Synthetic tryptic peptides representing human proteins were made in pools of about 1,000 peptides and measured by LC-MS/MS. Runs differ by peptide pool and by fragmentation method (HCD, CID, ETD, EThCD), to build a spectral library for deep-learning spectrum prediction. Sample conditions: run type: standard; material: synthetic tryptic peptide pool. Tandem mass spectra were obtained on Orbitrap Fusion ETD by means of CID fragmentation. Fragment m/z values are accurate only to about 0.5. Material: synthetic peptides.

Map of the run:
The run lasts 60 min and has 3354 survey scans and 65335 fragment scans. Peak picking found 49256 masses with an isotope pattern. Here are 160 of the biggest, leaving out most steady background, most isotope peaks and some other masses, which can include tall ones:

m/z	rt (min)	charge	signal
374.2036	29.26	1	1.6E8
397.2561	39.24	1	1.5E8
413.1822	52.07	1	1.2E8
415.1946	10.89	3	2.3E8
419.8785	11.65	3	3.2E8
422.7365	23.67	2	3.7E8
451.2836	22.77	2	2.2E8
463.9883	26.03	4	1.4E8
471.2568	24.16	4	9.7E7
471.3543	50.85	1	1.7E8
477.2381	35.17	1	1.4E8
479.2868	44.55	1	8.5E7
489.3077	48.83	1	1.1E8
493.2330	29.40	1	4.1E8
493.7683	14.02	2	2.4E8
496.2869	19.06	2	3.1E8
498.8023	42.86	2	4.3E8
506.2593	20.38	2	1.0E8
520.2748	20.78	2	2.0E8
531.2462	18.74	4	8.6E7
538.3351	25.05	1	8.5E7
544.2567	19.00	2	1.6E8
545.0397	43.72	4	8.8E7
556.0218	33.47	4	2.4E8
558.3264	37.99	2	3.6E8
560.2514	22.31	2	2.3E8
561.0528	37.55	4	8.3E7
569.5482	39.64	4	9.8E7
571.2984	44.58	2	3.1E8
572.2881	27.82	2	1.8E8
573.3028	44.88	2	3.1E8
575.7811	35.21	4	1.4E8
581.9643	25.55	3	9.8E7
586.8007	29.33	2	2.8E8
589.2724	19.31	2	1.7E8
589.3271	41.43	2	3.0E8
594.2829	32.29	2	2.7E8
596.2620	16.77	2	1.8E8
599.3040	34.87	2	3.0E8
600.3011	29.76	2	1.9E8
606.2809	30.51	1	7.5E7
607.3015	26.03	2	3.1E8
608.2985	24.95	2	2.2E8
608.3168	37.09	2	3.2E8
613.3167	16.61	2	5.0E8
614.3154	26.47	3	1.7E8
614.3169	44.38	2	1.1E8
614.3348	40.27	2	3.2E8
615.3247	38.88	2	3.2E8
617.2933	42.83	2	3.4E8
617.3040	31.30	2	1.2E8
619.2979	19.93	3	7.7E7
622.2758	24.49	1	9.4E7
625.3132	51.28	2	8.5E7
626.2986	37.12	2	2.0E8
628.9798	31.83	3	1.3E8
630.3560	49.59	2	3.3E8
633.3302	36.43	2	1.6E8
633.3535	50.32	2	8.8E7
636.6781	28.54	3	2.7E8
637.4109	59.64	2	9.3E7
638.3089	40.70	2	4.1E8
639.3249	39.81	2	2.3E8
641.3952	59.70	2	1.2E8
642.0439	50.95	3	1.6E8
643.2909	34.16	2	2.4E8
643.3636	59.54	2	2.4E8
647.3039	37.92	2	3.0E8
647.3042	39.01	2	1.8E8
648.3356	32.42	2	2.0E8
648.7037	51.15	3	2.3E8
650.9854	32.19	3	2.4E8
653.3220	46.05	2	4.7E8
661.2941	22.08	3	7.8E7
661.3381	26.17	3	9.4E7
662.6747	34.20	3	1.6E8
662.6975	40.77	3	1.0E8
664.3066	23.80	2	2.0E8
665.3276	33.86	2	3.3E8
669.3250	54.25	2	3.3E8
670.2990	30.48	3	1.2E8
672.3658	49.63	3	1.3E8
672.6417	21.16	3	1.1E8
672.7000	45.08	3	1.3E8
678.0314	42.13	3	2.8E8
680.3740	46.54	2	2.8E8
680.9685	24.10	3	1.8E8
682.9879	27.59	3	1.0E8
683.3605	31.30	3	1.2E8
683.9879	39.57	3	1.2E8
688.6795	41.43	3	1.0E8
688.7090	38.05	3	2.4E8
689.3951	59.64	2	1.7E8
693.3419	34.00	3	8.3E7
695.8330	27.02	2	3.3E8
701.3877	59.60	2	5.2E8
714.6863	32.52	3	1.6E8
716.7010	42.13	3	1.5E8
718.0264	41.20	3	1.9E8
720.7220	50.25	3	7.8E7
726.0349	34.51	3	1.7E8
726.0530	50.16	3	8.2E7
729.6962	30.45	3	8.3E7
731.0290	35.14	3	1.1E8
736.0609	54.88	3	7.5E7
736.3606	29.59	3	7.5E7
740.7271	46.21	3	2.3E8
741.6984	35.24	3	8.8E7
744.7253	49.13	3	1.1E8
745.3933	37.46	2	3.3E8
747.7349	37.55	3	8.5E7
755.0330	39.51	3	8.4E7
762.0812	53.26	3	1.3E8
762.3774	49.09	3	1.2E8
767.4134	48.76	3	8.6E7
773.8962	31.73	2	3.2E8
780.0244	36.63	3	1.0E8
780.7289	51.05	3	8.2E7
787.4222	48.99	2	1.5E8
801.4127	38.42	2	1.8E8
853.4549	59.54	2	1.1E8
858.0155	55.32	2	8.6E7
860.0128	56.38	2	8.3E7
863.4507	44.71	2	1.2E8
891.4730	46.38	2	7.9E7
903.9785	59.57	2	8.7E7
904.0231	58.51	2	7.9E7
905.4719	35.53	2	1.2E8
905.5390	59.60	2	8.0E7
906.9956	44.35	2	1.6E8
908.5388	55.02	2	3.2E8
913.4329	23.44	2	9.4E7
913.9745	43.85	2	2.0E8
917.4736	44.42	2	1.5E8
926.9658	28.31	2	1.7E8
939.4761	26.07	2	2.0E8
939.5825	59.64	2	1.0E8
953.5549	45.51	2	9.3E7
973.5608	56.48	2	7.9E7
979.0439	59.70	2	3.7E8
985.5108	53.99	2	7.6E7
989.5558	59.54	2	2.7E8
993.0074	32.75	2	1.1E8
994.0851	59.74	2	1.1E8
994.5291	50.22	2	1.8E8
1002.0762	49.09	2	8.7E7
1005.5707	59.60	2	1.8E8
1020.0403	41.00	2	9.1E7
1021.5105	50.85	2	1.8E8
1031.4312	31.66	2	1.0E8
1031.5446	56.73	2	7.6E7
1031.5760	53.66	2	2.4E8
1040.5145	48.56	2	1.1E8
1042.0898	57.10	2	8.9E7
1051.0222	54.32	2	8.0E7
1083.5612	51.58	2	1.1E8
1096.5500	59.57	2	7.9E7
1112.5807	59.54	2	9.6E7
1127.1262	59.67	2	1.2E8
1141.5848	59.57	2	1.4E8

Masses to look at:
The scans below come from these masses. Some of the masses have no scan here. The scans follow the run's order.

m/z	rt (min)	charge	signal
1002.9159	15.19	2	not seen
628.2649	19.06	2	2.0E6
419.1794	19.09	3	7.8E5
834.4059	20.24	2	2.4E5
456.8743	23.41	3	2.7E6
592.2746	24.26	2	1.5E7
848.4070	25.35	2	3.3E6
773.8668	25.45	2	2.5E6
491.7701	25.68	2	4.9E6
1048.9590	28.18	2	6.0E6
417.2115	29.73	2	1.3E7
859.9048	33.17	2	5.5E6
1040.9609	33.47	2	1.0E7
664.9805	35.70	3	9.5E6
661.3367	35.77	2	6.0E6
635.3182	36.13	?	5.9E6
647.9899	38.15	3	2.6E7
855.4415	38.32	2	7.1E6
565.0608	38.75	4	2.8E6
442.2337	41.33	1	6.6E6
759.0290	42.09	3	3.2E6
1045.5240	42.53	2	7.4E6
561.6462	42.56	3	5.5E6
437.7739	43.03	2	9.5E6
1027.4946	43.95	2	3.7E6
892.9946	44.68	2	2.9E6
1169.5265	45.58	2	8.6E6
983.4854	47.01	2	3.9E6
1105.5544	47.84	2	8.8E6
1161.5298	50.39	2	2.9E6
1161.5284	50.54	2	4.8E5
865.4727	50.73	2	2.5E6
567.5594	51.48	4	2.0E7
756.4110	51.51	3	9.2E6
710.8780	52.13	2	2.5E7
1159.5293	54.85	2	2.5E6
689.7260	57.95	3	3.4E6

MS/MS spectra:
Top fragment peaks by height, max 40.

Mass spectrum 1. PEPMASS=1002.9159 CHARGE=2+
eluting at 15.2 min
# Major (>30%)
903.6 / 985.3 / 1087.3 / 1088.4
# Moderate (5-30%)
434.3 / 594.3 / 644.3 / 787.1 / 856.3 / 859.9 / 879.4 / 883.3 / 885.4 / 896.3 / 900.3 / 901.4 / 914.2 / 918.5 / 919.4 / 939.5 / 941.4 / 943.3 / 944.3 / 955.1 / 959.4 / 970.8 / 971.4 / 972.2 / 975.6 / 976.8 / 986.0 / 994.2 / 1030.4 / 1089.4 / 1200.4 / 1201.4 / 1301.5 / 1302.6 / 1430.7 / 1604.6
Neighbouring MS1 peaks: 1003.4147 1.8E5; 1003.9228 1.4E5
Assignment: AQSDSSQTLGSSM[Oxidation]DC[Carbamidomethyl]STAR
Conf.: 99%
Interpreted peaks: 434.3 [y4] | 594.3 [y5] | 856.3 [y7] | 943.3 [y8] | 1030.4 [y9] | 1087.3 [y10] | 1200.4 [y11] | 1301.5 [y12] | 859.9 [y16++] | 903.6 [y17++] | 918.5 [b9] | 975.6 [b10] | 900.3 [b9-H2O] | 994.2 [parent-H2O++] | 919.4 [b9 M+1] | 944.3 [y8 M+1] | 1088.4 [y10 M+1] | 1201.4 [y11 M+1] | 1302.6 [y12 M+1]

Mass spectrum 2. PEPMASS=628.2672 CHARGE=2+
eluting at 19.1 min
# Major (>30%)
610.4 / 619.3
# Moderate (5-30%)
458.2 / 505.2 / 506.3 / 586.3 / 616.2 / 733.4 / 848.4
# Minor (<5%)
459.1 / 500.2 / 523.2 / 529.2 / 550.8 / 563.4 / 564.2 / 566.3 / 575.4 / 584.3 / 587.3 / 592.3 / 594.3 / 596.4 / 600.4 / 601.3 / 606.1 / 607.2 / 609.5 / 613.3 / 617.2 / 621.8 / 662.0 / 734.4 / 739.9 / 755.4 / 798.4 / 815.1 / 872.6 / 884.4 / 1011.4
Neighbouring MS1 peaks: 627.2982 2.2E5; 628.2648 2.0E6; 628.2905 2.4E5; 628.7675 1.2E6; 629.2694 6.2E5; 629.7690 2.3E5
Assignment: EDYDFGASHSK
Conf.: 99%
Interpreted peaks: 458.2 [y4] | 529.2 [y5] | 586.3 [y6] | 733.4 [y7] | 848.4 [y8] | 1011.4 [y9] | 506.3 [y9++] | 523.2 [b4] | 798.4 [b7] | 505.2 [b4-H2O] | 619.3 [parent-H2O++] | 587.3 [y6 M+1] | 734.4 [y7 M+1]

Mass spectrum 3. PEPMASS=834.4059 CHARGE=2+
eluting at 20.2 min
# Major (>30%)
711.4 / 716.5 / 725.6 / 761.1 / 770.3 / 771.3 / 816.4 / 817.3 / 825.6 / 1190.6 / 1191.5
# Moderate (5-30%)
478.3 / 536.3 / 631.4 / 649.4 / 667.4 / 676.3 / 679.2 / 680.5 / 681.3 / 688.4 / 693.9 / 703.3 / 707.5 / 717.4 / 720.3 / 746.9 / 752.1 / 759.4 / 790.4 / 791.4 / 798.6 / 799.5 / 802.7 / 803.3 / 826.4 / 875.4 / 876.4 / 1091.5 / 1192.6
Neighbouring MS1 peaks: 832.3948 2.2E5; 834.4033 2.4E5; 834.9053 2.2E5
Assignment: VAHNQVAADNAVSTAAE
Conf.: 90%
Interpreted peaks: 478.3 [y5] | 649.4 [b6] | 720.3 [b7] | 791.4 [b8] | 1091.5 [b11] | 1190.6 [b12] | 725.6 [b15++] | 761.1 [b16++] | 631.4 [b6-H2O] | 703.3 [b7-NH3] | 825.6 [parent-H2O++] | 1191.5 [b12 M+1]

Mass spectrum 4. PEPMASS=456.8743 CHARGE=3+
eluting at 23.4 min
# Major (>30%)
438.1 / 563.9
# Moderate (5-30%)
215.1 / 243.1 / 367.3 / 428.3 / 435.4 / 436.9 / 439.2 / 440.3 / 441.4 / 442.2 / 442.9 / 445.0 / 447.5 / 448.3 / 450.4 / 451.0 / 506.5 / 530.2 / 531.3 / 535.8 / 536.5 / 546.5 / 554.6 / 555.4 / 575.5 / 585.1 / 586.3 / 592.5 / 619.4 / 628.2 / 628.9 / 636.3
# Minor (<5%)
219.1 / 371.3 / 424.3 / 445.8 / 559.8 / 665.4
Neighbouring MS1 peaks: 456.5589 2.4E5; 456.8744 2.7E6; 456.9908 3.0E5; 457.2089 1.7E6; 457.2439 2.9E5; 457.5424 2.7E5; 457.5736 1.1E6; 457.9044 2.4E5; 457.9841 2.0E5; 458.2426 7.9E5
Compared with scan 2, this peptide measures about 113.08 Da heavier. Shared peaks include that scan's y6 and y9++. Moved by the same mass: that scan's b4 to 636.3 (b5 here).
Assignment: LEDYDFGASHSK
Conf.: 99%
Interpreted peaks: 371.3 [y3] | 586.3 [y6] | 367.3 [y7++] | 506.5 [y9++] | 563.9 [y10++] | 628.2 [y11++] | 243.1 [b2] | 636.3 [b5] | 215.1 [a2] | 451.0 [parent-H2O+++]

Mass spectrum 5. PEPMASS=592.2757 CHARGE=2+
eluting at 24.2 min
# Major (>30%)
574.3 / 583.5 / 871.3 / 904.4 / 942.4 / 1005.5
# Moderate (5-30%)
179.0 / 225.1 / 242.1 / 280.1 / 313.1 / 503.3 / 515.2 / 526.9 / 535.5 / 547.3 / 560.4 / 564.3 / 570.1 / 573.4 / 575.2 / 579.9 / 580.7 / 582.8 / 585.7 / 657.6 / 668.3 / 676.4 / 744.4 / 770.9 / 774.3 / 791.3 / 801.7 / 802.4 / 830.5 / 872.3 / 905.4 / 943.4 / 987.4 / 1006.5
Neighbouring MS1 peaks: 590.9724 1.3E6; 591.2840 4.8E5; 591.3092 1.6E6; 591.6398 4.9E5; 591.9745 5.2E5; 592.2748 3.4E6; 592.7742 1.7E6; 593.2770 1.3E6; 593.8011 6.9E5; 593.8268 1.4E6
Assignment: IQAPHEDLTC[Carbamidomethyl]
Conf.: 99%
Interpreted peaks: 179.0 [y1] | 280.1 [y2] | 774.3 [y6] | 871.3 [y7] | 942.4 [y8] | 242.1 [b2] | 313.1 [b3] | 547.3 [b5] | 676.4 [b6] | 791.3 [b7] | 904.4 [b8] | 1005.5 [b9] | 503.3 [b9++] | 526.9 [y9-H2O++] | 225.1 [b2-NH3] | 987.4 [b9-H2O] | 583.5 [parent-H2O++] | 872.3 [y7 M+1] | 905.4 [b8 M+1] | 943.4 [y8 M+1] | 1006.5 [b9 M+1]

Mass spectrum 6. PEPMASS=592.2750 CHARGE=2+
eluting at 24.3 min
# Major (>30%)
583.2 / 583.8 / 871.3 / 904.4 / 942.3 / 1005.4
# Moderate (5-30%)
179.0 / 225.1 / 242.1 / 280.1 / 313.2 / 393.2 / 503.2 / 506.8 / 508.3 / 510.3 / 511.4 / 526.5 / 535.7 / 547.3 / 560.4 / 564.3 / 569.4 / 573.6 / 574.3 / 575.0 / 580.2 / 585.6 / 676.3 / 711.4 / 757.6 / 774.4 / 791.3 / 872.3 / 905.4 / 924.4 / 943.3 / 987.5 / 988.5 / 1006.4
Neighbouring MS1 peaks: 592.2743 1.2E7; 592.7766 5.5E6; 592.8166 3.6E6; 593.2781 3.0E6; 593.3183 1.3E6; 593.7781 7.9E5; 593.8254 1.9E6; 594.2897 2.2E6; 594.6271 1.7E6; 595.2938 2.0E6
The same precursor as scan 5 and at about the same time. Shared peaks include that scan's b8, b9, b9++, y1, y2, y6, y7 and y8.
Assignment: IQAPHEDLTC[Carbamidomethyl]
Conf.: 99%
Interpreted peaks: 179.0 [y1] | 280.1 [y2] | 508.3 [y4] | 774.4 [y6] | 871.3 [y7] | 942.3 [y8] | 535.7 [y9++] | 242.1 [b2] | 313.2 [b3] | 547.3 [b5] | 676.3 [b6] | 791.3 [b7] | 904.4 [b8] | 1005.4 [b9] | 503.2 [b9++] | 924.4 [y8-H2O] | 225.1 [b2-NH3] | 987.5 [b9-H2O] | 583.2 [parent-H2O++] | 872.3 [y7 M+1] | 905.4 [b8 M+1] | 943.3 [y8 M+1] | 1006.4 [b9 M+1]

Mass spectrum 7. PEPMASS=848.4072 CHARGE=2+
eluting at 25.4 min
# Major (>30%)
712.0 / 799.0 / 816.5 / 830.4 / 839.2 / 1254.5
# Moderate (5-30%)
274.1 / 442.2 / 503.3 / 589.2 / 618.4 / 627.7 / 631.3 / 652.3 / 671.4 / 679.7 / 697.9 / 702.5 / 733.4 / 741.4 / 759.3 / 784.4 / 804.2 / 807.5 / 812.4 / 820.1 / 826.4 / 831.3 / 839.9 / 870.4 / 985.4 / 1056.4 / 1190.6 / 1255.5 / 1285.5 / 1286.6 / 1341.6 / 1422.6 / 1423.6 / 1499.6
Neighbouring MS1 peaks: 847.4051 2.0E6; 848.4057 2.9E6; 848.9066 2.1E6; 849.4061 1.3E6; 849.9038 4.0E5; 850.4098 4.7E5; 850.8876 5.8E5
Assignment: VPSASPTADM[Oxidation]AGALHPSA
Conf.: 99%
Interpreted peaks: 274.1 [y3] | 652.3 [y7] | 870.4 [y9] | 985.4 [y10] | 1056.4 [y11] | 1254.5 [y13] | 627.7 [y13++] | 1341.6 [y14] | 671.4 [y14++] | 1499.6 [y16] | 799.0 [y17++] | 442.2 [b5] | 826.4 [b9] | 1285.5 [b14] | 1422.6 [b15] | 712.0 [b15++] | 697.9 [y15-H2O++] | 741.4 [y16-H2O++] | 839.2 [parent-H2O++] | 1255.5 [y13 M+1] | 1286.6 [b14 M+1] | 1423.6 [b15 M+1]

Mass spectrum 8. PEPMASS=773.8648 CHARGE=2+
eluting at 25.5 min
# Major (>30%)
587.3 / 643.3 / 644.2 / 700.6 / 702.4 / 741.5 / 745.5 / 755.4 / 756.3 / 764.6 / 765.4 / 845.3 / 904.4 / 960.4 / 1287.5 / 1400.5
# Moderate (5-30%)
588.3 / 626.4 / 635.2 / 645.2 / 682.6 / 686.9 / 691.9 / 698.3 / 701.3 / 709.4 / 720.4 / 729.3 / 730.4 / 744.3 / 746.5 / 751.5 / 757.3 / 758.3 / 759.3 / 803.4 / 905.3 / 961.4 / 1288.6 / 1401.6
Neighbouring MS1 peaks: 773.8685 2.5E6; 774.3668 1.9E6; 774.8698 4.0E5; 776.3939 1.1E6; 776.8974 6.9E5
Assignment: NDKGDITTDPTEIQ
Conf.: 90%
Interpreted peaks: 587.3 [y5] | 702.4 [y6] | 803.4 [y7] | 904.4 [y8] | 643.3 [b6] | 744.3 [b7] | 845.3 [b8] | 960.4 [b9] | 1287.5 [b12] | 1400.5 [b13] | 764.6 [parent-H2O++] | 588.3 [y5 M+1] | 644.2 [b6 M+1] | 905.3 [y8 M+1] | 961.4 [b9 M+1] | 1288.6 [b12 M+1] | 1401.6 [b13 M+1]

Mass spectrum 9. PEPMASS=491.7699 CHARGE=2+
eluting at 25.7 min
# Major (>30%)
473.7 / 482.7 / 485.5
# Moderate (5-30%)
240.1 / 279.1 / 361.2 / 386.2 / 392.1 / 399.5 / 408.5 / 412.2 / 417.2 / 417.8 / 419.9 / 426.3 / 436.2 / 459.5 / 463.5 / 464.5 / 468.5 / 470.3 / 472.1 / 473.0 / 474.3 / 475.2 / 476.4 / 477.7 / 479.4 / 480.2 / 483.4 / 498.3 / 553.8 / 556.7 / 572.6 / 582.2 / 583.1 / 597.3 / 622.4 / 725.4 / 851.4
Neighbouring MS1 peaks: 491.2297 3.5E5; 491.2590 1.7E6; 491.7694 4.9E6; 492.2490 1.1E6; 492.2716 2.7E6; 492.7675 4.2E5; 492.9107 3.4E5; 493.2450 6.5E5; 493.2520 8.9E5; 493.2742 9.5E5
Assignment: GSLQVHQTL
Conf.: 99%
Interpreted peaks: 361.2 [y3] | 498.3 [y4] | 597.3 [y5] | 725.4 [y6] | 419.9 [y7++] | 463.5 [y8++] | 386.2 [b4] | 485.5 [b5] | 622.4 [b6] | 851.4 [b8] | 480.2 [y4-H2O] | 240.1 [b3-H2O] | 482.7 [parent-H2O++]

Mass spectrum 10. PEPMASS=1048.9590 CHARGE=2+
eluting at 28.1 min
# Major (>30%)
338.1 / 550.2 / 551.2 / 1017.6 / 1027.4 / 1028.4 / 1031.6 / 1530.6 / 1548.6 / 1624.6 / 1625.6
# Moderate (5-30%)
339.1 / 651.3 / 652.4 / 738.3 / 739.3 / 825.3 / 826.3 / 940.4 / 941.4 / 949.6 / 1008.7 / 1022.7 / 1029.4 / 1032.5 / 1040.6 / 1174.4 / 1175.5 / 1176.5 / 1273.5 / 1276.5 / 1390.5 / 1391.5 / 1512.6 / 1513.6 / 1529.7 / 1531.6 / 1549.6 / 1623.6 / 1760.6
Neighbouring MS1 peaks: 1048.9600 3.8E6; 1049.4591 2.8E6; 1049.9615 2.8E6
Assignment: LSSSVSM[Oxidation]NTFSDSSTPDYR
Conf.: 99%
Interpreted peaks: 338.1 [y2] | 550.2 [y4] | 651.3 [y5] | 738.3 [y6] | 825.3 [y7] | 940.4 [y8] | 1027.4 [y9] | 1174.4 [y10] | 1623.6 [y14] | 1529.7 [b15-H2O] | 1530.6 [b15-NH3] | 941.4 [y8 M+1] | 1531.6 [b15-NH3 M+1]

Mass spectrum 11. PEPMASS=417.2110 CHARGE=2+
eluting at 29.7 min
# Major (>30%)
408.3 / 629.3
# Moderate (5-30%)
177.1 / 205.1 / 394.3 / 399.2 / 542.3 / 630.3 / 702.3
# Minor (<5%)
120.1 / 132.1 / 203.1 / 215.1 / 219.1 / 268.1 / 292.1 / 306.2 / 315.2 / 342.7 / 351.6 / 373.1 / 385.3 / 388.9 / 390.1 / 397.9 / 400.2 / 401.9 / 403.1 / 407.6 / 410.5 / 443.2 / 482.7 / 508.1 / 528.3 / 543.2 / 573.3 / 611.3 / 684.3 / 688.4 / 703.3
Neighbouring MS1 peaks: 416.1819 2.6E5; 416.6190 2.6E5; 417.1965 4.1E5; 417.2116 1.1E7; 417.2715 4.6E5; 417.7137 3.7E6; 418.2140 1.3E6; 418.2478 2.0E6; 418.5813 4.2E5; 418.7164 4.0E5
Assignment: GFSVHSSL
Conf.: 99%
Interpreted peaks: 132.1 [y1] | 219.1 [y2] | 306.2 [y3] | 443.2 [y4] | 542.3 [y5] | 629.3 [y6] | 315.2 [y6++] | 388.9 [y7++] | 205.1 [b2] | 292.1 [b3] | 528.3 [b5] | 702.3 [b7] | 611.3 [y6-H2O] | 373.1 [b4-H2O] | 684.3 [b7-H2O] | 177.1 [a2] | 408.3 [parent-H2O++] | 120.1 [imm(F)] | 543.2 [y5 M+1] | 630.3 [y6 M+1] | 703.3 [b7 M+1]

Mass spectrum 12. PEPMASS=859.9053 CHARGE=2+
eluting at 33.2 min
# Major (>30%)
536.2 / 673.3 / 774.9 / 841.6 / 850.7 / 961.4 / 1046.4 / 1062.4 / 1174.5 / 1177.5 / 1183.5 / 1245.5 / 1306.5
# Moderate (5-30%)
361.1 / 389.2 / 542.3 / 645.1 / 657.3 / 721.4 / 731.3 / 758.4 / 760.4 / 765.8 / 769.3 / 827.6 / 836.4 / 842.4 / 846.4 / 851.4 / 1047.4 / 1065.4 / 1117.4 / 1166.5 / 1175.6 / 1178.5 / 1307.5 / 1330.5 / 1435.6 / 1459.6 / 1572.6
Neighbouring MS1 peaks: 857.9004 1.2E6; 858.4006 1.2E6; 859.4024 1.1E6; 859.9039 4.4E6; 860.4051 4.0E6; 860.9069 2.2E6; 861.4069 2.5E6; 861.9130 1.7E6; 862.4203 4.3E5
Assignment: C[Carbamidomethyl]EALAGAPLDNAPKEY
Conf.: 99%
Interpreted peaks: 536.2 [y4] | 721.4 [y6] | 836.4 [y7] | 1046.4 [y9] | 1117.4 [y10] | 1174.5 [y11] | 1245.5 [y12] | 361.1 [b3] | 673.3 [b7] | 1183.5 [b12] | 769.3 [b15++] | 1166.5 [b12-NH3] | 850.7 [parent-H2O++] | 1047.4 [y9 M+1] | 1175.6 [y11 M+1]

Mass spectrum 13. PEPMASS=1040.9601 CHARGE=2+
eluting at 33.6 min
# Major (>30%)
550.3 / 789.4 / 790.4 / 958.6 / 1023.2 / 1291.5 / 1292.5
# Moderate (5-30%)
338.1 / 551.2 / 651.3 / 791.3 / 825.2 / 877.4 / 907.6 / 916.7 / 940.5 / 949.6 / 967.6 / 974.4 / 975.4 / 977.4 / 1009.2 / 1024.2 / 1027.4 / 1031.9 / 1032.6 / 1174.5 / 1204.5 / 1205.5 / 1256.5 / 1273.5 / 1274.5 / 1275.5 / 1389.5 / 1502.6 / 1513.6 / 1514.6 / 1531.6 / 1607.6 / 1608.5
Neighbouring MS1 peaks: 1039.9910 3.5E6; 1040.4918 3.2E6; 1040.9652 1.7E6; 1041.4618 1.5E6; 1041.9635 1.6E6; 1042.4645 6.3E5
Compared with scan 10, the neutral mass is about 16.00 Da lighter. The peaks in common include that scan's y2, y4, y5, y7, y8, y9 and y10. Moved by the same mass: scan 10's y14 to 1607.6.
Assignment: LSSSVSMNTFSDSSTPDYR
Conf.: 99%
Interpreted peaks: 338.1 [y2] | 550.3 [y4] | 651.3 [y5] | 825.2 [y7] | 940.5 [y8] | 1027.4 [y9] | 1174.5 [y10] | 1275.5 [y11] | 1389.5 [y12] | 1607.6 [y14] | 1256.5 [b12] | 1531.6 [b15] | 1502.6 [y13-H2O] | 789.4 [b8-NH3] | 1513.6 [b15-H2O] | 1514.6 [b15-NH3] | 1031.9 [parent-H2O++] | 551.2 [y4 M+1] | 1608.5 [y14 M+1]

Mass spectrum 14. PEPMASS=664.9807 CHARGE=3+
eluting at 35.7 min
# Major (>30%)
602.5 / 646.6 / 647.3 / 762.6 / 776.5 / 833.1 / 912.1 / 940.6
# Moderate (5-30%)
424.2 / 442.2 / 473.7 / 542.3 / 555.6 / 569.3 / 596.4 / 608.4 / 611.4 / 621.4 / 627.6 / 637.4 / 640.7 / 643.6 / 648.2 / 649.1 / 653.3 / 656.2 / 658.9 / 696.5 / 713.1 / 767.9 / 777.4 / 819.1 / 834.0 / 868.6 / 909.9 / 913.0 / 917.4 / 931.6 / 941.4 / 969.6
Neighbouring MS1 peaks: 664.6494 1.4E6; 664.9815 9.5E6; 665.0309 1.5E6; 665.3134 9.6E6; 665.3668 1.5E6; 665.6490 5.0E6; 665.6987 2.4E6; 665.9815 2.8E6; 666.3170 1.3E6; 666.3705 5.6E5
Assignment: LGSALC[Carbamidomethyl]VAC[Carbamidomethyl]DLTYEHQR
Conf.: 99%
Interpreted peaks: 569.3 [y4] | 473.7 [y7++] | 611.4 [y9++] | 646.6 [y10++] | 696.5 [y11++] | 776.5 [y12++] | 833.1 [y13++] | 868.6 [y14++] | 912.1 [y15++] | 608.4 [y15+++] | 940.6 [y16++] | 442.2 [b5] | 713.1 [b13++] | 909.9 [b16++] | 931.6 [y16-H2O++] | 424.2 [b5-H2O]

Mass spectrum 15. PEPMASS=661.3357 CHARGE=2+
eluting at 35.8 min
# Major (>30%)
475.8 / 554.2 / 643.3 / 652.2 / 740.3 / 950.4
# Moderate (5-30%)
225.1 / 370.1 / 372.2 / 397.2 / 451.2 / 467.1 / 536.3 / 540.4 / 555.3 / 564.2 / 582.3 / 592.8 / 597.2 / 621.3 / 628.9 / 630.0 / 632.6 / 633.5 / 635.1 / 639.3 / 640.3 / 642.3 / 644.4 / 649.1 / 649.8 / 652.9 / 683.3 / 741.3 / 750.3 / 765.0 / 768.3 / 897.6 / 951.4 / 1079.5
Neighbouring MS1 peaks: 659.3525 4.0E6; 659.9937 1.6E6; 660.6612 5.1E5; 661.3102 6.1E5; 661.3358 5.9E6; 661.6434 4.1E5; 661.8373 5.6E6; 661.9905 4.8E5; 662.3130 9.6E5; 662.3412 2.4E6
Assignment: ELEPLGESPHTL
Conf.: 99%
Interpreted peaks: 370.1 [y3] | 467.1 [y4] | 554.2 [y5] | 683.3 [y6] | 740.3 [y7] | 950.4 [y9] | 475.8 [y9++] | 1079.5 [y10] | 540.4 [y10++] | 372.2 [b3] | 582.3 [b5] | 639.3 [b6] | 768.3 [b7] | 225.1 [b2-H2O] | 451.2 [b4-H2O] | 564.2 [b5-H2O] | 621.3 [b6-H2O] | 750.3 [b7-H2O] | 536.3 [y5-H2O or b10-H2O++] | 652.2 [parent-H2O++] | 555.3 [y5 M+1] | 741.3 [y7 M+1] | 951.4 [y9 M+1]

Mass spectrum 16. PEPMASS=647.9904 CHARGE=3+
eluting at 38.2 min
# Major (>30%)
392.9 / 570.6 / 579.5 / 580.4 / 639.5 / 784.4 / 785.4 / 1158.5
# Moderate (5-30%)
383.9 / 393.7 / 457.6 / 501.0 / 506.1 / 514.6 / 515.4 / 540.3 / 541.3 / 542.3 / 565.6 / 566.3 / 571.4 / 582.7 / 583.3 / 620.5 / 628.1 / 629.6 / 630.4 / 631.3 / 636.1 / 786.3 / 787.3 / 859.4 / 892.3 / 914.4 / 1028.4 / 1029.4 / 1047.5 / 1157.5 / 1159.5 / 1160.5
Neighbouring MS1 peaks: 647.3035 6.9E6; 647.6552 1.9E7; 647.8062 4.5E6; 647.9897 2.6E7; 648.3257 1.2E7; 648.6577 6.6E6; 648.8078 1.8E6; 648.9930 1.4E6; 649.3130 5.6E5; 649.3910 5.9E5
Assignment: AEGEKVGLMLEHGGLMRD
Conf.: 90%
Interpreted peaks: 785.4 [y7] | 393.7 [y7++] | 914.4 [y8] | 457.6 [y8++] | 1158.5 [y10] | 636.1 [y11++] | 784.4 [b8] | 392.9 [b8++] | 1028.4 [b10] | 1157.5 [b11] | 630.4 [y6-H2O] | 514.6 [b10++ or y9++] | 579.5 [b11++ or y10++] | 786.3 [y7 M+1] | 1159.5 [y10 M+1]

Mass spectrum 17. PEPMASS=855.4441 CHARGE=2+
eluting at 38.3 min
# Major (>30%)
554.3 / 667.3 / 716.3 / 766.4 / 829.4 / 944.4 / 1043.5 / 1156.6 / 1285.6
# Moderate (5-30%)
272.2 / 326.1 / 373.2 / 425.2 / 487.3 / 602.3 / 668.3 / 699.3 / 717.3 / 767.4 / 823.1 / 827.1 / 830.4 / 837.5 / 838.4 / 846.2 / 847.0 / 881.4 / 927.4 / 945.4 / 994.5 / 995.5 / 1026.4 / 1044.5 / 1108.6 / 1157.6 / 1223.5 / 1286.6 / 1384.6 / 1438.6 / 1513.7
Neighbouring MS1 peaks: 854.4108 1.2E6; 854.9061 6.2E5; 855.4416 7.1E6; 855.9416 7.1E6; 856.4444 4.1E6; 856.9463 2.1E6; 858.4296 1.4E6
Assignment: PVEVEIVDINDNTPR
Conf.: 90%
Interpreted peaks: 272.2 [y2] | 373.2 [y3] | 487.3 [y4] | 602.3 [y5] | 716.3 [y6] | 829.4 [y7] | 944.4 [y8] | 1043.5 [y9] | 1156.6 [y10] | 1285.6 [y11] | 1384.6 [y12] | 1513.7 [y13] | 326.1 [b3] | 425.2 [b4] | 554.3 [b5] | 667.3 [b6] | 766.4 [b7] | 881.4 [b8] | 994.5 [b9] | 1108.6 [b10] | 1223.5 [b11] | 1438.6 [b13] | 699.3 [y6-NH3] | 927.4 [y8-NH3] | 1026.4 [y9-NH3] | 846.2 [parent-H2O++] | 668.3 [b6 M+1] | 717.3 [y6 M+1] | 767.4 [b7 M+1] | 830.4 [y7 M+1] | 945.4 [y8 M+1] | 995.5 [b9 M+1] | 1044.5 [y9 M+1] | 1157.6 [y10 M+1] | 1286.6 [y11 M+1]

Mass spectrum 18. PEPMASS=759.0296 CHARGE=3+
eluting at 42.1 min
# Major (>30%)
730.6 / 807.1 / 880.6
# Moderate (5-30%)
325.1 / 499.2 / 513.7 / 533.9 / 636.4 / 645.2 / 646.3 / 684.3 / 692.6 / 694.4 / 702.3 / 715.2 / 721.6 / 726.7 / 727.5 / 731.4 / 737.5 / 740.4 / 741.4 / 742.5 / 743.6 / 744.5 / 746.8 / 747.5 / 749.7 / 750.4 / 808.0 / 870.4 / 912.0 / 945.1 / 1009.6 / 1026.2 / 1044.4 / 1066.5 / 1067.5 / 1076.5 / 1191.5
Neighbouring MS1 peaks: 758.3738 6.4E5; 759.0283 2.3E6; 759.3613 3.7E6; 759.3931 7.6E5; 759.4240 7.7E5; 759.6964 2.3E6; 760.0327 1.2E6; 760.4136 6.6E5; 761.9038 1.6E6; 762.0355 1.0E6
Assignment: QEEEFPSQSFPVWTADHLK
Conf.: 90%
Interpreted peaks: 684.3 [y6] | 870.4 [y7] | 1066.5 [y9] | 533.9 [y9++] | 715.2 [y12++] | 807.1 [y14++] | 880.6 [y15++] | 945.1 [y16++] | 1009.6 [y17++] | 499.2 [b4-NH3] | 1044.4 [b9-H2O] | 1191.5 [b10-H2O] | 694.4 [b12-H2O++] | 1067.5 [y9 M+1]

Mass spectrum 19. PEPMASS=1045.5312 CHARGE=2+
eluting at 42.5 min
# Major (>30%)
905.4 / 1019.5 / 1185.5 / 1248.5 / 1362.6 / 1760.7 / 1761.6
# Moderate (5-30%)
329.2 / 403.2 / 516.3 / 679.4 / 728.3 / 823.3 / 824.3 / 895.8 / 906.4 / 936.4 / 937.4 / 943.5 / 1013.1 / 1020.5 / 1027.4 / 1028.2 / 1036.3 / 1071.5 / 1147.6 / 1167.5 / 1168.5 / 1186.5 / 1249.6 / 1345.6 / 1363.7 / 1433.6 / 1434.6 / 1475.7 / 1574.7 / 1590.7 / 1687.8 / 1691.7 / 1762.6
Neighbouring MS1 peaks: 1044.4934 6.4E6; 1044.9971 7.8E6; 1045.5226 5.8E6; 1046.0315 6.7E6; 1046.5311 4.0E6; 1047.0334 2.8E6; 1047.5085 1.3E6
Assignment: ADIVTDLNTQNPEYLDIR
Conf.: 90%
Interpreted peaks: 403.2 [y3] | 516.3 [y4] | 679.4 [y5] | 905.4 [y7] | 1019.5 [y8] | 1147.6 [y9] | 1248.5 [y10] | 1362.6 [y11] | 1475.7 [y12] | 1590.7 [y13] | 1691.7 [y14] | 895.8 [y15++] | 728.3 [b7] | 943.5 [b9] | 1071.5 [b10] | 1185.5 [b11] | 1574.7 [b14] | 1687.8 [b15] | 1345.6 [y11-NH3] | 824.3 [b8-H2O] | 1167.5 [b11-H2O] | 1168.5 [b11-NH3] | 1036.3 [parent-H2O++] | 906.4 [y7 M+1] | 1020.5 [y8 M+1] | 1186.5 [b11 M+1] | 1249.6 [y10 M+1] | 1363.7 [y11 M+1]

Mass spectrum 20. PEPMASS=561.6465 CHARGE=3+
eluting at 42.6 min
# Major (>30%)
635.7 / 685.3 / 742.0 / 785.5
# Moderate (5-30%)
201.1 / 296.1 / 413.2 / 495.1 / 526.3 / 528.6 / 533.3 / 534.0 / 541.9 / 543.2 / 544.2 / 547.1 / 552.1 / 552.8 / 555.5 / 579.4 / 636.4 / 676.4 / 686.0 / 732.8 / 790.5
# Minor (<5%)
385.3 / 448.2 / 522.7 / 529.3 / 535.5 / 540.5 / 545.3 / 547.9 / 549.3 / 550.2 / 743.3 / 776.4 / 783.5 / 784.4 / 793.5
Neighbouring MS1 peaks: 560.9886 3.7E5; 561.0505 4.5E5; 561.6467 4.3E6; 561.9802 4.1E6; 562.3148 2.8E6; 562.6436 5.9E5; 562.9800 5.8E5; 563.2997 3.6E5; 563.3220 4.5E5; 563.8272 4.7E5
Assignment: LSIVLTPRFLSHDQG
Conf.: 99%
Interpreted peaks: 543.2 [y5] | 579.4 [y10++] | 635.7 [y11++] | 685.3 [y12++] | 742.0 [y13++] | 495.1 [y13+++] | 785.5 [y14++] | 201.1 [b2] | 413.2 [b4] | 296.1 [b3-H2O]

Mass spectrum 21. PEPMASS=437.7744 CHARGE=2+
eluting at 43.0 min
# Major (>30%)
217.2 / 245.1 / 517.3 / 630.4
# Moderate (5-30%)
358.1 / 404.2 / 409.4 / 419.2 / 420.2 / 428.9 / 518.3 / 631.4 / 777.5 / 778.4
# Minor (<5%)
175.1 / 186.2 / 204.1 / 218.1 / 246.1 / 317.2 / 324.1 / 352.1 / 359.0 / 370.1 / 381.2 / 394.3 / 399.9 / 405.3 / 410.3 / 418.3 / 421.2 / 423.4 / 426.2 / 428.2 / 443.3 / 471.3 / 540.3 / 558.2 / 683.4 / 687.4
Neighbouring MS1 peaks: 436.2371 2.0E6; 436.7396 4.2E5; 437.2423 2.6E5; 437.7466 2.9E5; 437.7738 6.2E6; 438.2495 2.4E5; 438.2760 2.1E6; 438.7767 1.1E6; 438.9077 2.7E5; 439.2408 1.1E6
Assignment: PFLISLGK
Conf.: 95%
Interpreted peaks: 204.1 [y2] | 317.2 [y3] | 404.2 [y4] | 517.3 [y5] | 630.4 [y6] | 777.5 [y7] | 245.1 [b2] | 358.1 [b3] | 471.3 [b4] | 540.3 [b5-H2O] | 217.2 [a2] | 443.3 [a4] | 428.9 [parent-H2O++] | 359.0 [b3 M+1] | 405.3 [y4 M+1] | 518.3 [y5 M+1] | 631.4 [y6 M+1] | 778.4 [y7 M+1]

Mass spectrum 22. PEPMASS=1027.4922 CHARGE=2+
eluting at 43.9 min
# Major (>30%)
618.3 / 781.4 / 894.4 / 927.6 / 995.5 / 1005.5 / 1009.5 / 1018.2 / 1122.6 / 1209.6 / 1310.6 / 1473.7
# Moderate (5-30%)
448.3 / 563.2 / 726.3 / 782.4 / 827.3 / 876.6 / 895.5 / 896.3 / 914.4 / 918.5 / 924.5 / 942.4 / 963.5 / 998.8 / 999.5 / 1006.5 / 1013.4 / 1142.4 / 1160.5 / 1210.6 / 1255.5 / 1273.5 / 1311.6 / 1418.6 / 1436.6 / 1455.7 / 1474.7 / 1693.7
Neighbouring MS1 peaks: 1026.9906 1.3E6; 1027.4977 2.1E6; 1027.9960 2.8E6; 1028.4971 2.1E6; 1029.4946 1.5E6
Assignment: TVC[Carbamidomethyl]GYYTSVEIYGLDSVK
Conf.: 99%
Interpreted peaks: 448.3 [y4] | 618.3 [y6] | 781.4 [y7] | 894.4 [y8] | 1122.6 [y10] | 1209.6 [y11] | 1310.6 [y12] | 1473.7 [y13] | 1693.7 [y15] | 927.6 [y16++] | 1160.5 [b10] | 1273.5 [b11] | 1436.6 [b12] | 1455.7 [y13-H2O] | 918.5 [y16-H2O++] | 563.2 [b5-H2O] | 726.3 [b6-H2O] | 827.3 [b7-H2O] | 914.4 [b8-H2O] | 1013.4 [b9-H2O] | 1142.4 [b10-H2O] | 1255.5 [b11-H2O] | 1418.6 [b12-H2O] | 1018.2 [parent-H2O++] | 782.4 [y7 M+1] | 895.5 [y8 M+1] | 1210.6 [y11 M+1] | 1311.6 [y12 M+1] | 1474.7 [y13 M+1]

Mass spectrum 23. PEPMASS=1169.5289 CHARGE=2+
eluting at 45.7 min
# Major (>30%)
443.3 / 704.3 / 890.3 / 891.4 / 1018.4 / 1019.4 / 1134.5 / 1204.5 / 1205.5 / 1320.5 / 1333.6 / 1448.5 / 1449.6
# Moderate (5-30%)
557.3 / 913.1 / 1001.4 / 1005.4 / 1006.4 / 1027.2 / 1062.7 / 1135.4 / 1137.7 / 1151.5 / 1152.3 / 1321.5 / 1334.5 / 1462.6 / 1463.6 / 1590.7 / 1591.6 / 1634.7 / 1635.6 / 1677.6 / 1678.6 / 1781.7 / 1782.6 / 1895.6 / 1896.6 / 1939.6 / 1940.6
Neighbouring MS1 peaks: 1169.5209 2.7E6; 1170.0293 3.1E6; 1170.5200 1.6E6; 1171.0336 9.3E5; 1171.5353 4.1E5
Assignment: DVAIDFSQEEWQWM[Oxidation]NPAQK
Conf.: 99%
Interpreted peaks: 443.3 [y4] | 557.3 [y5] | 704.3 [y6] | 890.3 [y7] | 1018.4 [y8] | 1204.5 [y9] | 1333.6 [y10] | 1462.6 [y11] | 1590.7 [y12] | 1677.6 [y13] | 913.1 [y14++] | 1027.2 [y16++] | 1062.7 [y17++] | 1005.4 [b9] | 1134.5 [b10] | 1320.5 [b11] | 1448.5 [b12] | 1634.7 [b13] | 1781.7 [b14] | 1895.6 [b15] | 1001.4 [y8-NH3] | 891.4 [y7 M+1] | 1006.4 [b9 M+1] | 1019.4 [y8 M+1] | 1135.4 [b10 M+1] | 1205.5 [y9 M+1] | 1321.5 [b11 M+1] | 1334.5 [y10 M+1] | 1449.6 [b12 M+1] | 1463.6 [y11 M+1] | 1591.6 [y12 M+1] | 1635.6 [b13 M+1] | 1678.6 [y13 M+1] | 1782.6 [b14 M+1] | 1896.6 [b15 M+1]

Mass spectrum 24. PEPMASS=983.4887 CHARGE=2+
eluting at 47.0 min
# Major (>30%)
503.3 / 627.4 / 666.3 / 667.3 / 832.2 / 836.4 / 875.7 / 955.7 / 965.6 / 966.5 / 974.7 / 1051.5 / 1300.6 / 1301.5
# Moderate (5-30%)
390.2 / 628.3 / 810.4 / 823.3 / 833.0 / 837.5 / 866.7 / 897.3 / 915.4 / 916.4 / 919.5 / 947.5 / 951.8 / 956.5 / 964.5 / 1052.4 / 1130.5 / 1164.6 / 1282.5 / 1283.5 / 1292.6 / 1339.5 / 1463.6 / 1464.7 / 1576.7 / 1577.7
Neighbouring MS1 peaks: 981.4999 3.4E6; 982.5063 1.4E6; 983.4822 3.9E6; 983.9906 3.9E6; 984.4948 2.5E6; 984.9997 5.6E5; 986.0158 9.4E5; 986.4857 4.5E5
Assignment: SDTPLC[Carbamidomethyl]QLSQGIYLTNR
Conf.: 99%
Interpreted peaks: 390.2 [y3] | 503.3 [y4] | 666.3 [y5] | 836.4 [y7] | 964.5 [y8] | 1051.5 [y9] | 1164.6 [y10] | 1292.6 [y11] | 832.2 [y14++] | 915.4 [b8] | 1130.5 [b10] | 1300.6 [b12] | 1463.6 [b13] | 1576.7 [b14] | 947.5 [y8-NH3] | 897.3 [b8-H2O] | 1282.5 [b12-H2O] | 1283.5 [b12-NH3] | 974.7 [parent-H2O++] | 667.3 [y5 M+1] | 837.5 [y7 M+1] | 916.4 [b8 M+1] | 1052.4 [y9 M+1] | 1301.5 [b12 M+1] | 1464.7 [b13 M+1] | 1577.7 [b14 M+1]

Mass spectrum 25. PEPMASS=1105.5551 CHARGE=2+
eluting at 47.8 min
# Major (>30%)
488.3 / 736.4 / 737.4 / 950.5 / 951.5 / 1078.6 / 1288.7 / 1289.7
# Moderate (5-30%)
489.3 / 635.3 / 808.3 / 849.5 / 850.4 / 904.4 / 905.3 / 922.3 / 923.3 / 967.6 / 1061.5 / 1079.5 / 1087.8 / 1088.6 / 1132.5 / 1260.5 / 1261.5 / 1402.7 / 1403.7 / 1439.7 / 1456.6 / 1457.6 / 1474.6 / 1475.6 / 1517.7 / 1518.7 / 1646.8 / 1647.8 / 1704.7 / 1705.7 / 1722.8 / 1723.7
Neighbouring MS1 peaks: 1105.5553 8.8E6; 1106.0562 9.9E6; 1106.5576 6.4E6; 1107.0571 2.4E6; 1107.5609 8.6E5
Assignment: YLADTEDNPIQTITFNINK
Conf.: 99%
Interpreted peaks: 488.3 [y4] | 635.3 [y5] | 736.4 [y6] | 849.5 [y7] | 950.5 [y8] | 1078.6 [y9] | 1288.7 [y11] | 1402.7 [y12] | 1517.7 [y13] | 1646.8 [y14] | 967.6 [y17++] | 808.3 [b7] | 922.3 [b8] | 1132.5 [b10] | 1260.5 [b11] | 1474.6 [b13] | 1722.8 [b15] | 1061.5 [y9-NH3] | 904.4 [b8-H2O] | 905.3 [b8-NH3] | 1456.6 [b13-H2O] | 1457.6 [b13-NH3] | 1704.7 [b15-H2O] | 489.3 [y4 M+1] | 737.4 [y6 M+1] | 850.4 [y7 M+1] | 923.3 [b8 M+1] | 951.5 [y8 M+1] | 1079.5 [y9 M+1] | 1261.5 [b11 M+1] | 1289.7 [y11 M+1] | 1403.7 [y12 M+1] | 1475.6 [b13 M+1] | 1518.7 [y13 M+1] | 1647.8 [y14 M+1] | 1705.7 [b15-H2O M+1] | 1723.7 [b15 M+1]

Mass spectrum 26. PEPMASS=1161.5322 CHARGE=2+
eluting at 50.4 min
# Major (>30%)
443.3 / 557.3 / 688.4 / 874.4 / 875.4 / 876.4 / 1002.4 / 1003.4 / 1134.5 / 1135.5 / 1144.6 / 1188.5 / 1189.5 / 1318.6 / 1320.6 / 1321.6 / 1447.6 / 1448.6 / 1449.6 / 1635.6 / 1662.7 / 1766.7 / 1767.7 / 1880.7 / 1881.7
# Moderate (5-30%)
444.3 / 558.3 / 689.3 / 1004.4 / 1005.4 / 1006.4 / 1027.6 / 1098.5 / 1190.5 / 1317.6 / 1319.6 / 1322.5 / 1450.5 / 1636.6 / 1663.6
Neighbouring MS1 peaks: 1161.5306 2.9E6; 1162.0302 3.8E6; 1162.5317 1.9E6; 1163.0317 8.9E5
Against scan 23, this peptide measures about 15.99 Da lighter. The peaks in common include that scan's b9, b10, b11, b12, y4 and y5. Moved by the same mass: that scan's y6 to 688.4, y7 to 874.4, y8 to 1002.4, y9 to 1188.5, y10 to 1317.6.
Assignment: DVAIDFSQEEWQWMNPAQK
Conf.: 90%
Interpreted peaks: 443.3 [y4] | 557.3 [y5] | 688.4 [y6] | 874.4 [y7] | 1002.4 [y8] | 1188.5 [y9] | 1317.6 [y10] | 1005.4 [b9] | 1134.5 [b10] | 1320.6 [b11] | 1448.6 [b12] | 444.3 [y4 M+1] | 558.3 [y5 M+1] | 1006.4 [b9 M+1]

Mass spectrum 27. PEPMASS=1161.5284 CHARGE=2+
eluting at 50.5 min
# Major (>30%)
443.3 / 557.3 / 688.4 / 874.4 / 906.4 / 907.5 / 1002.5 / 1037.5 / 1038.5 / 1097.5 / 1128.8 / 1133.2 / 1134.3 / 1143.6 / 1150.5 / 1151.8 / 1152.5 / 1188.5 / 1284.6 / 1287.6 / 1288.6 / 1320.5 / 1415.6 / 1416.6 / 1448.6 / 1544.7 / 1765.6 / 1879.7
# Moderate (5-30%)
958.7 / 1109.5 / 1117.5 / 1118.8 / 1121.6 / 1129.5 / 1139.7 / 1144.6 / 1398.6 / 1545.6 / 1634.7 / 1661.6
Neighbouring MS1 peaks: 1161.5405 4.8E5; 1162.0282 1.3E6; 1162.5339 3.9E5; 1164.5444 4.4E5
The same precursor as scan 26 and at about the same time. The peaks in common include that scan's b11, b12, y4, y5, y6, y7, y8 and y9.
Assignment: DVAIDFSQEEWQWMNPAQK
Conf.: 90%
Interpreted peaks: 443.3 [y4] | 557.3 [y5] | 688.4 [y6] | 874.4 [y7] | 1002.5 [y8] | 1188.5 [y9] | 1661.6 [y13] | 1134.3 [b10] | 1320.5 [b11] | 1448.6 [b12] | 1634.7 [b13] | 1765.6 [b14] | 1879.7 [b15] | 1117.5 [b10-NH3] | 1152.5 [parent-H2O++]

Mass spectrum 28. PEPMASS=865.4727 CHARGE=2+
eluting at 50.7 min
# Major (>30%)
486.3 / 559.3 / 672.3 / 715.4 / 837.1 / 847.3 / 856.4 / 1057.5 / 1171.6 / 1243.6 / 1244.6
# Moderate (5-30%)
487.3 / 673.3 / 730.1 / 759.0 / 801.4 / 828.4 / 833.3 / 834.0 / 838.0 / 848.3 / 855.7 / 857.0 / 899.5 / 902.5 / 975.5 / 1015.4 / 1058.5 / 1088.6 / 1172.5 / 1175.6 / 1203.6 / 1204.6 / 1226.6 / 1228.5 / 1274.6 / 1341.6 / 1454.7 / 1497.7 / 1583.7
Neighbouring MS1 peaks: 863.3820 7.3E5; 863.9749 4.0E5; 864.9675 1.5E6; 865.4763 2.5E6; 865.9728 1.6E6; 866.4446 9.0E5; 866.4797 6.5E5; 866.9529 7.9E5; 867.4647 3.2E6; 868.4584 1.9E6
Assignment: ELADTQLMLGVGLIEK
Conf.: 99%
Interpreted peaks: 559.3 [y5] | 715.4 [y7] | 828.4 [y8] | 902.5 [b8] | 1015.4 [b9] | 1171.6 [b11] | 1228.5 [b12] | 1341.6 [b13] | 1454.7 [b14] | 1583.7 [b15] | 856.4 [parent-H2O++] | 1172.5 [b11 M+1]

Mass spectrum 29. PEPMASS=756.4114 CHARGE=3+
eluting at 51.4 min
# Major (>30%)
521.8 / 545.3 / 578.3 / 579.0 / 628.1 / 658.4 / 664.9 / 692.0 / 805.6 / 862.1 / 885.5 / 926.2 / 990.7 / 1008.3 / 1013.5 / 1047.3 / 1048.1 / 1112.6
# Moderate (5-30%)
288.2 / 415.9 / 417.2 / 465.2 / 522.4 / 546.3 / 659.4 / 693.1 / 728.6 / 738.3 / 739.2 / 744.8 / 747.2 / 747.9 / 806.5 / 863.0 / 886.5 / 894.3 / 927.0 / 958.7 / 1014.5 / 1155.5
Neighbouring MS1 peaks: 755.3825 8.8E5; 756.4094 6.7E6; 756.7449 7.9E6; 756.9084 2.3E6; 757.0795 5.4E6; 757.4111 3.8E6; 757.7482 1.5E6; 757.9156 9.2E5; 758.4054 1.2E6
Assignment: DHVEPDHVLIVQQVLQELR
Conf.: 99%
Interpreted peaks: 288.2 [y2] | 417.2 [y3] | 545.3 [y4] | 658.4 [y5] | 885.5 [y7] | 1013.5 [y8] | 1112.6 [y9] | 894.3 [y15++] | 958.7 [y16++] | 1008.3 [y17++] | 415.9 [b7++] | 465.2 [b8++] | 521.8 [b9++] | 1155.5 [b10] | 628.1 [b11++] | 692.0 [b12++] | 805.6 [b14++] | 862.1 [b15++] | 926.2 [b16++] | 990.7 [b17++] | 1047.3 [b18++] | 578.3 [b10++ or b5] | 546.3 [y4 M+1] | 659.4 [y5 M+1] | 886.5 [y7 M+1] | 1014.5 [y8 M+1]

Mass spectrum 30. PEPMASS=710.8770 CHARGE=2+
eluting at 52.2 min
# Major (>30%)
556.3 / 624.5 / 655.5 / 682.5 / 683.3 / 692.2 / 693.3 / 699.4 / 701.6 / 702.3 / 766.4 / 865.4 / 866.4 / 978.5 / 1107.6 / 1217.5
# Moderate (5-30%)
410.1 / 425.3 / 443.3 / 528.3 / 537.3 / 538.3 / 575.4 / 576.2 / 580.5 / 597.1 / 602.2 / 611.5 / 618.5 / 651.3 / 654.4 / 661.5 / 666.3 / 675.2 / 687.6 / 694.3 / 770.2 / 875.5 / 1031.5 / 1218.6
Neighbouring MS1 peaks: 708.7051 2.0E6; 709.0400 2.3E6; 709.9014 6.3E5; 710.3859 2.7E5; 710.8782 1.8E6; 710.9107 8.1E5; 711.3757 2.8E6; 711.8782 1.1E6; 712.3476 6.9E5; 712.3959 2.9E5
Assignment: ISLEIVDNFWGK
Conf.: 99%
Interpreted peaks: 537.3 [y4] | 651.3 [y5] | 766.4 [y6] | 865.4 [y7] | 978.5 [y8] | 1107.6 [y9] | 654.4 [y11++] | 443.3 [b4] | 556.3 [b5] | 655.5 [b6] | 1031.5 [b9] | 1217.5 [b10] | 425.3 [b4-H2O] | 528.3 [a5] | 701.6 [parent-H2O++] | 866.4 [y7 M+1] | 1218.6 [b10 M+1]

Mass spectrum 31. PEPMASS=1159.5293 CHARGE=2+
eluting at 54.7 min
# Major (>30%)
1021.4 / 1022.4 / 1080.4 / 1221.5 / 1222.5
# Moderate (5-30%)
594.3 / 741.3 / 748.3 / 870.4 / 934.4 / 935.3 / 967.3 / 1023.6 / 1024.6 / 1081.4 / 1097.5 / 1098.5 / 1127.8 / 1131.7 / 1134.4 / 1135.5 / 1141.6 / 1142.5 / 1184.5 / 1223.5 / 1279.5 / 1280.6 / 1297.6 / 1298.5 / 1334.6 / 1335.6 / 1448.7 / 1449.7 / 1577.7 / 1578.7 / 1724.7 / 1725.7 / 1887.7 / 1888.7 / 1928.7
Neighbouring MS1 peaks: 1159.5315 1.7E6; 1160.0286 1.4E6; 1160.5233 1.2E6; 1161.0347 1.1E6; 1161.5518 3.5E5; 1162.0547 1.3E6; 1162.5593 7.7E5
Assignment: GPEFYFENISLSWEEVEDK
Conf.: 99%
Interpreted peaks: 748.3 [y6] | 934.4 [y7] | 1021.4 [y8] | 1134.4 [y9] | 1221.5 [y10] | 1334.6 [y11] | 1448.7 [y12] | 1577.7 [y13] | 1724.7 [y14] | 1887.7 [y15] | 594.3 [b5] | 741.3 [b6] | 870.4 [b7] | 1097.5 [b9] | 1184.5 [b10] | 1297.6 [b11] | 967.3 [b8-NH3] | 1080.4 [b9-NH3] | 1279.5 [b11-H2O] | 1280.6 [b11-NH3] | 935.3 [y7 M+1] | 1022.4 [y8 M+1] | 1081.4 [b9-NH3 M+1] | 1098.5 [b9 M+1] | 1135.5 [y9 M+1] | 1222.5 [y10 M+1] | 1298.5 [b11 M+1] | 1335.6 [y11 M+1] | 1449.7 [y12 M+1] | 1578.7 [y13 M+1] | 1725.7 [y14 M+1] | 1888.7 [y15 M+1]

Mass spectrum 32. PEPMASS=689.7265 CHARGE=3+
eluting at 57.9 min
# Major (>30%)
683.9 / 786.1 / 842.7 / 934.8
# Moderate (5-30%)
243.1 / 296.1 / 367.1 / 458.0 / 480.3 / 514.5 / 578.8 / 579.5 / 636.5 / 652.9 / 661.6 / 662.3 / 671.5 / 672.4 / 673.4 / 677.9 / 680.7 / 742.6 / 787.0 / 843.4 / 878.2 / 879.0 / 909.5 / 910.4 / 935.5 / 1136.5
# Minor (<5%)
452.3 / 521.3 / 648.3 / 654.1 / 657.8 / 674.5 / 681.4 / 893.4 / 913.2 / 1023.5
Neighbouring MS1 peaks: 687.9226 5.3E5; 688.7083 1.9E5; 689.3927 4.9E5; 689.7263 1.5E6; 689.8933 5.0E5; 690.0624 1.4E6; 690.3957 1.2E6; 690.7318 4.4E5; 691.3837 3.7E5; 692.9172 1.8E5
Assignment: QALAISVLDELPRELFPR
Conf.: 99%
Interpreted peaks: 661.6 [y5] | 458.0 [y7++] | 578.8 [y9++] | 636.5 [y10++] | 742.6 [y12++] | 786.1 [y13++] | 842.7 [y14++] | 878.2 [y15++] | 934.8 [y16++] | 296.1 [b3-NH3] | 367.1 [b4-NH3] | 480.3 [b5-NH3] | 893.4 [b9-H2O] | 1023.5 [b10-NH3] | 1136.5 [b11-NH3] | 514.5 [y8++ or y4-H2O] | 683.9 [parent-H2O+++]

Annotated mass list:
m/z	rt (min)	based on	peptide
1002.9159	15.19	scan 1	AQSDSSQTLGSSM[Oxidation]DC[Carbamidomethyl]STAR
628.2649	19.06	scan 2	EDYDFGASHSK
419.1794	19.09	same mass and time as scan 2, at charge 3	EDYDFGASHSK
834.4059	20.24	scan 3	VAHNQVAADNAVSTAAE
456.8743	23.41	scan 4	LEDYDFGASHSK
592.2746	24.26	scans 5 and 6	IQAPHEDLTC[Carbamidomethyl]
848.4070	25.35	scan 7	VPSASPTADM[Oxidation]AGALHPSA
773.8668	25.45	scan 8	NDKGDITTDPTEIQ
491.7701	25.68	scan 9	GSLQVHQTL
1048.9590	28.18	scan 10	LSSSVSM[Oxidation]NTFSDSSTPDYR
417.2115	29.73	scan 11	GFSVHSSL
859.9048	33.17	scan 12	C[Carbamidomethyl]EALAGAPLDNAPKEY
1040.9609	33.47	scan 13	LSSSVSMNTFSDSSTPDYR
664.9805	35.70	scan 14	LGSALC[Carbamidomethyl]VAC[Carbamidomethyl]DLTYEHQR
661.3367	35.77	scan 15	ELEPLGESPHTL
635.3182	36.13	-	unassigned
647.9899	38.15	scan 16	AEGEKVGLMLEHGGLMRD
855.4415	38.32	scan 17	PVEVEIVDINDNTPR
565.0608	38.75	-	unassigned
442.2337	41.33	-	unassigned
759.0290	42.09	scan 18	QEEEFPSQSFPVWTADHLK
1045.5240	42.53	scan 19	ADIVTDLNTQNPEYLDIR
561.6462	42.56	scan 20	LSIVLTPRFLSHDQG
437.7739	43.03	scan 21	PFLISLGK
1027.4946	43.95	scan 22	TVC[Carbamidomethyl]GYYTSVEIYGLDSVK
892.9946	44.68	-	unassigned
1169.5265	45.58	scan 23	DVAIDFSQEEWQWM[Oxidation]NPAQK
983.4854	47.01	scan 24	SDTPLC[Carbamidomethyl]QLSQGIYLTNR
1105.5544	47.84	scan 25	YLADTEDNPIQTITFNINK
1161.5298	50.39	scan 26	DVAIDFSQEEWQWMNPAQK
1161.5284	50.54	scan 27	DVAIDFSQEEWQWMNPAQK
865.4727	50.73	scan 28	ELADTQLMLGVGLIEK
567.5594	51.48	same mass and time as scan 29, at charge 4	DHVEPDHVLIVQQVLQELR
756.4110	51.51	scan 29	DHVEPDHVLIVQQVLQELR
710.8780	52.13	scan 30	ISLEIVDNFWGK
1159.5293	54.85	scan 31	GPEFYFENISLSWEEVEDK
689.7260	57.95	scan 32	QALAISVLDELPRELFPR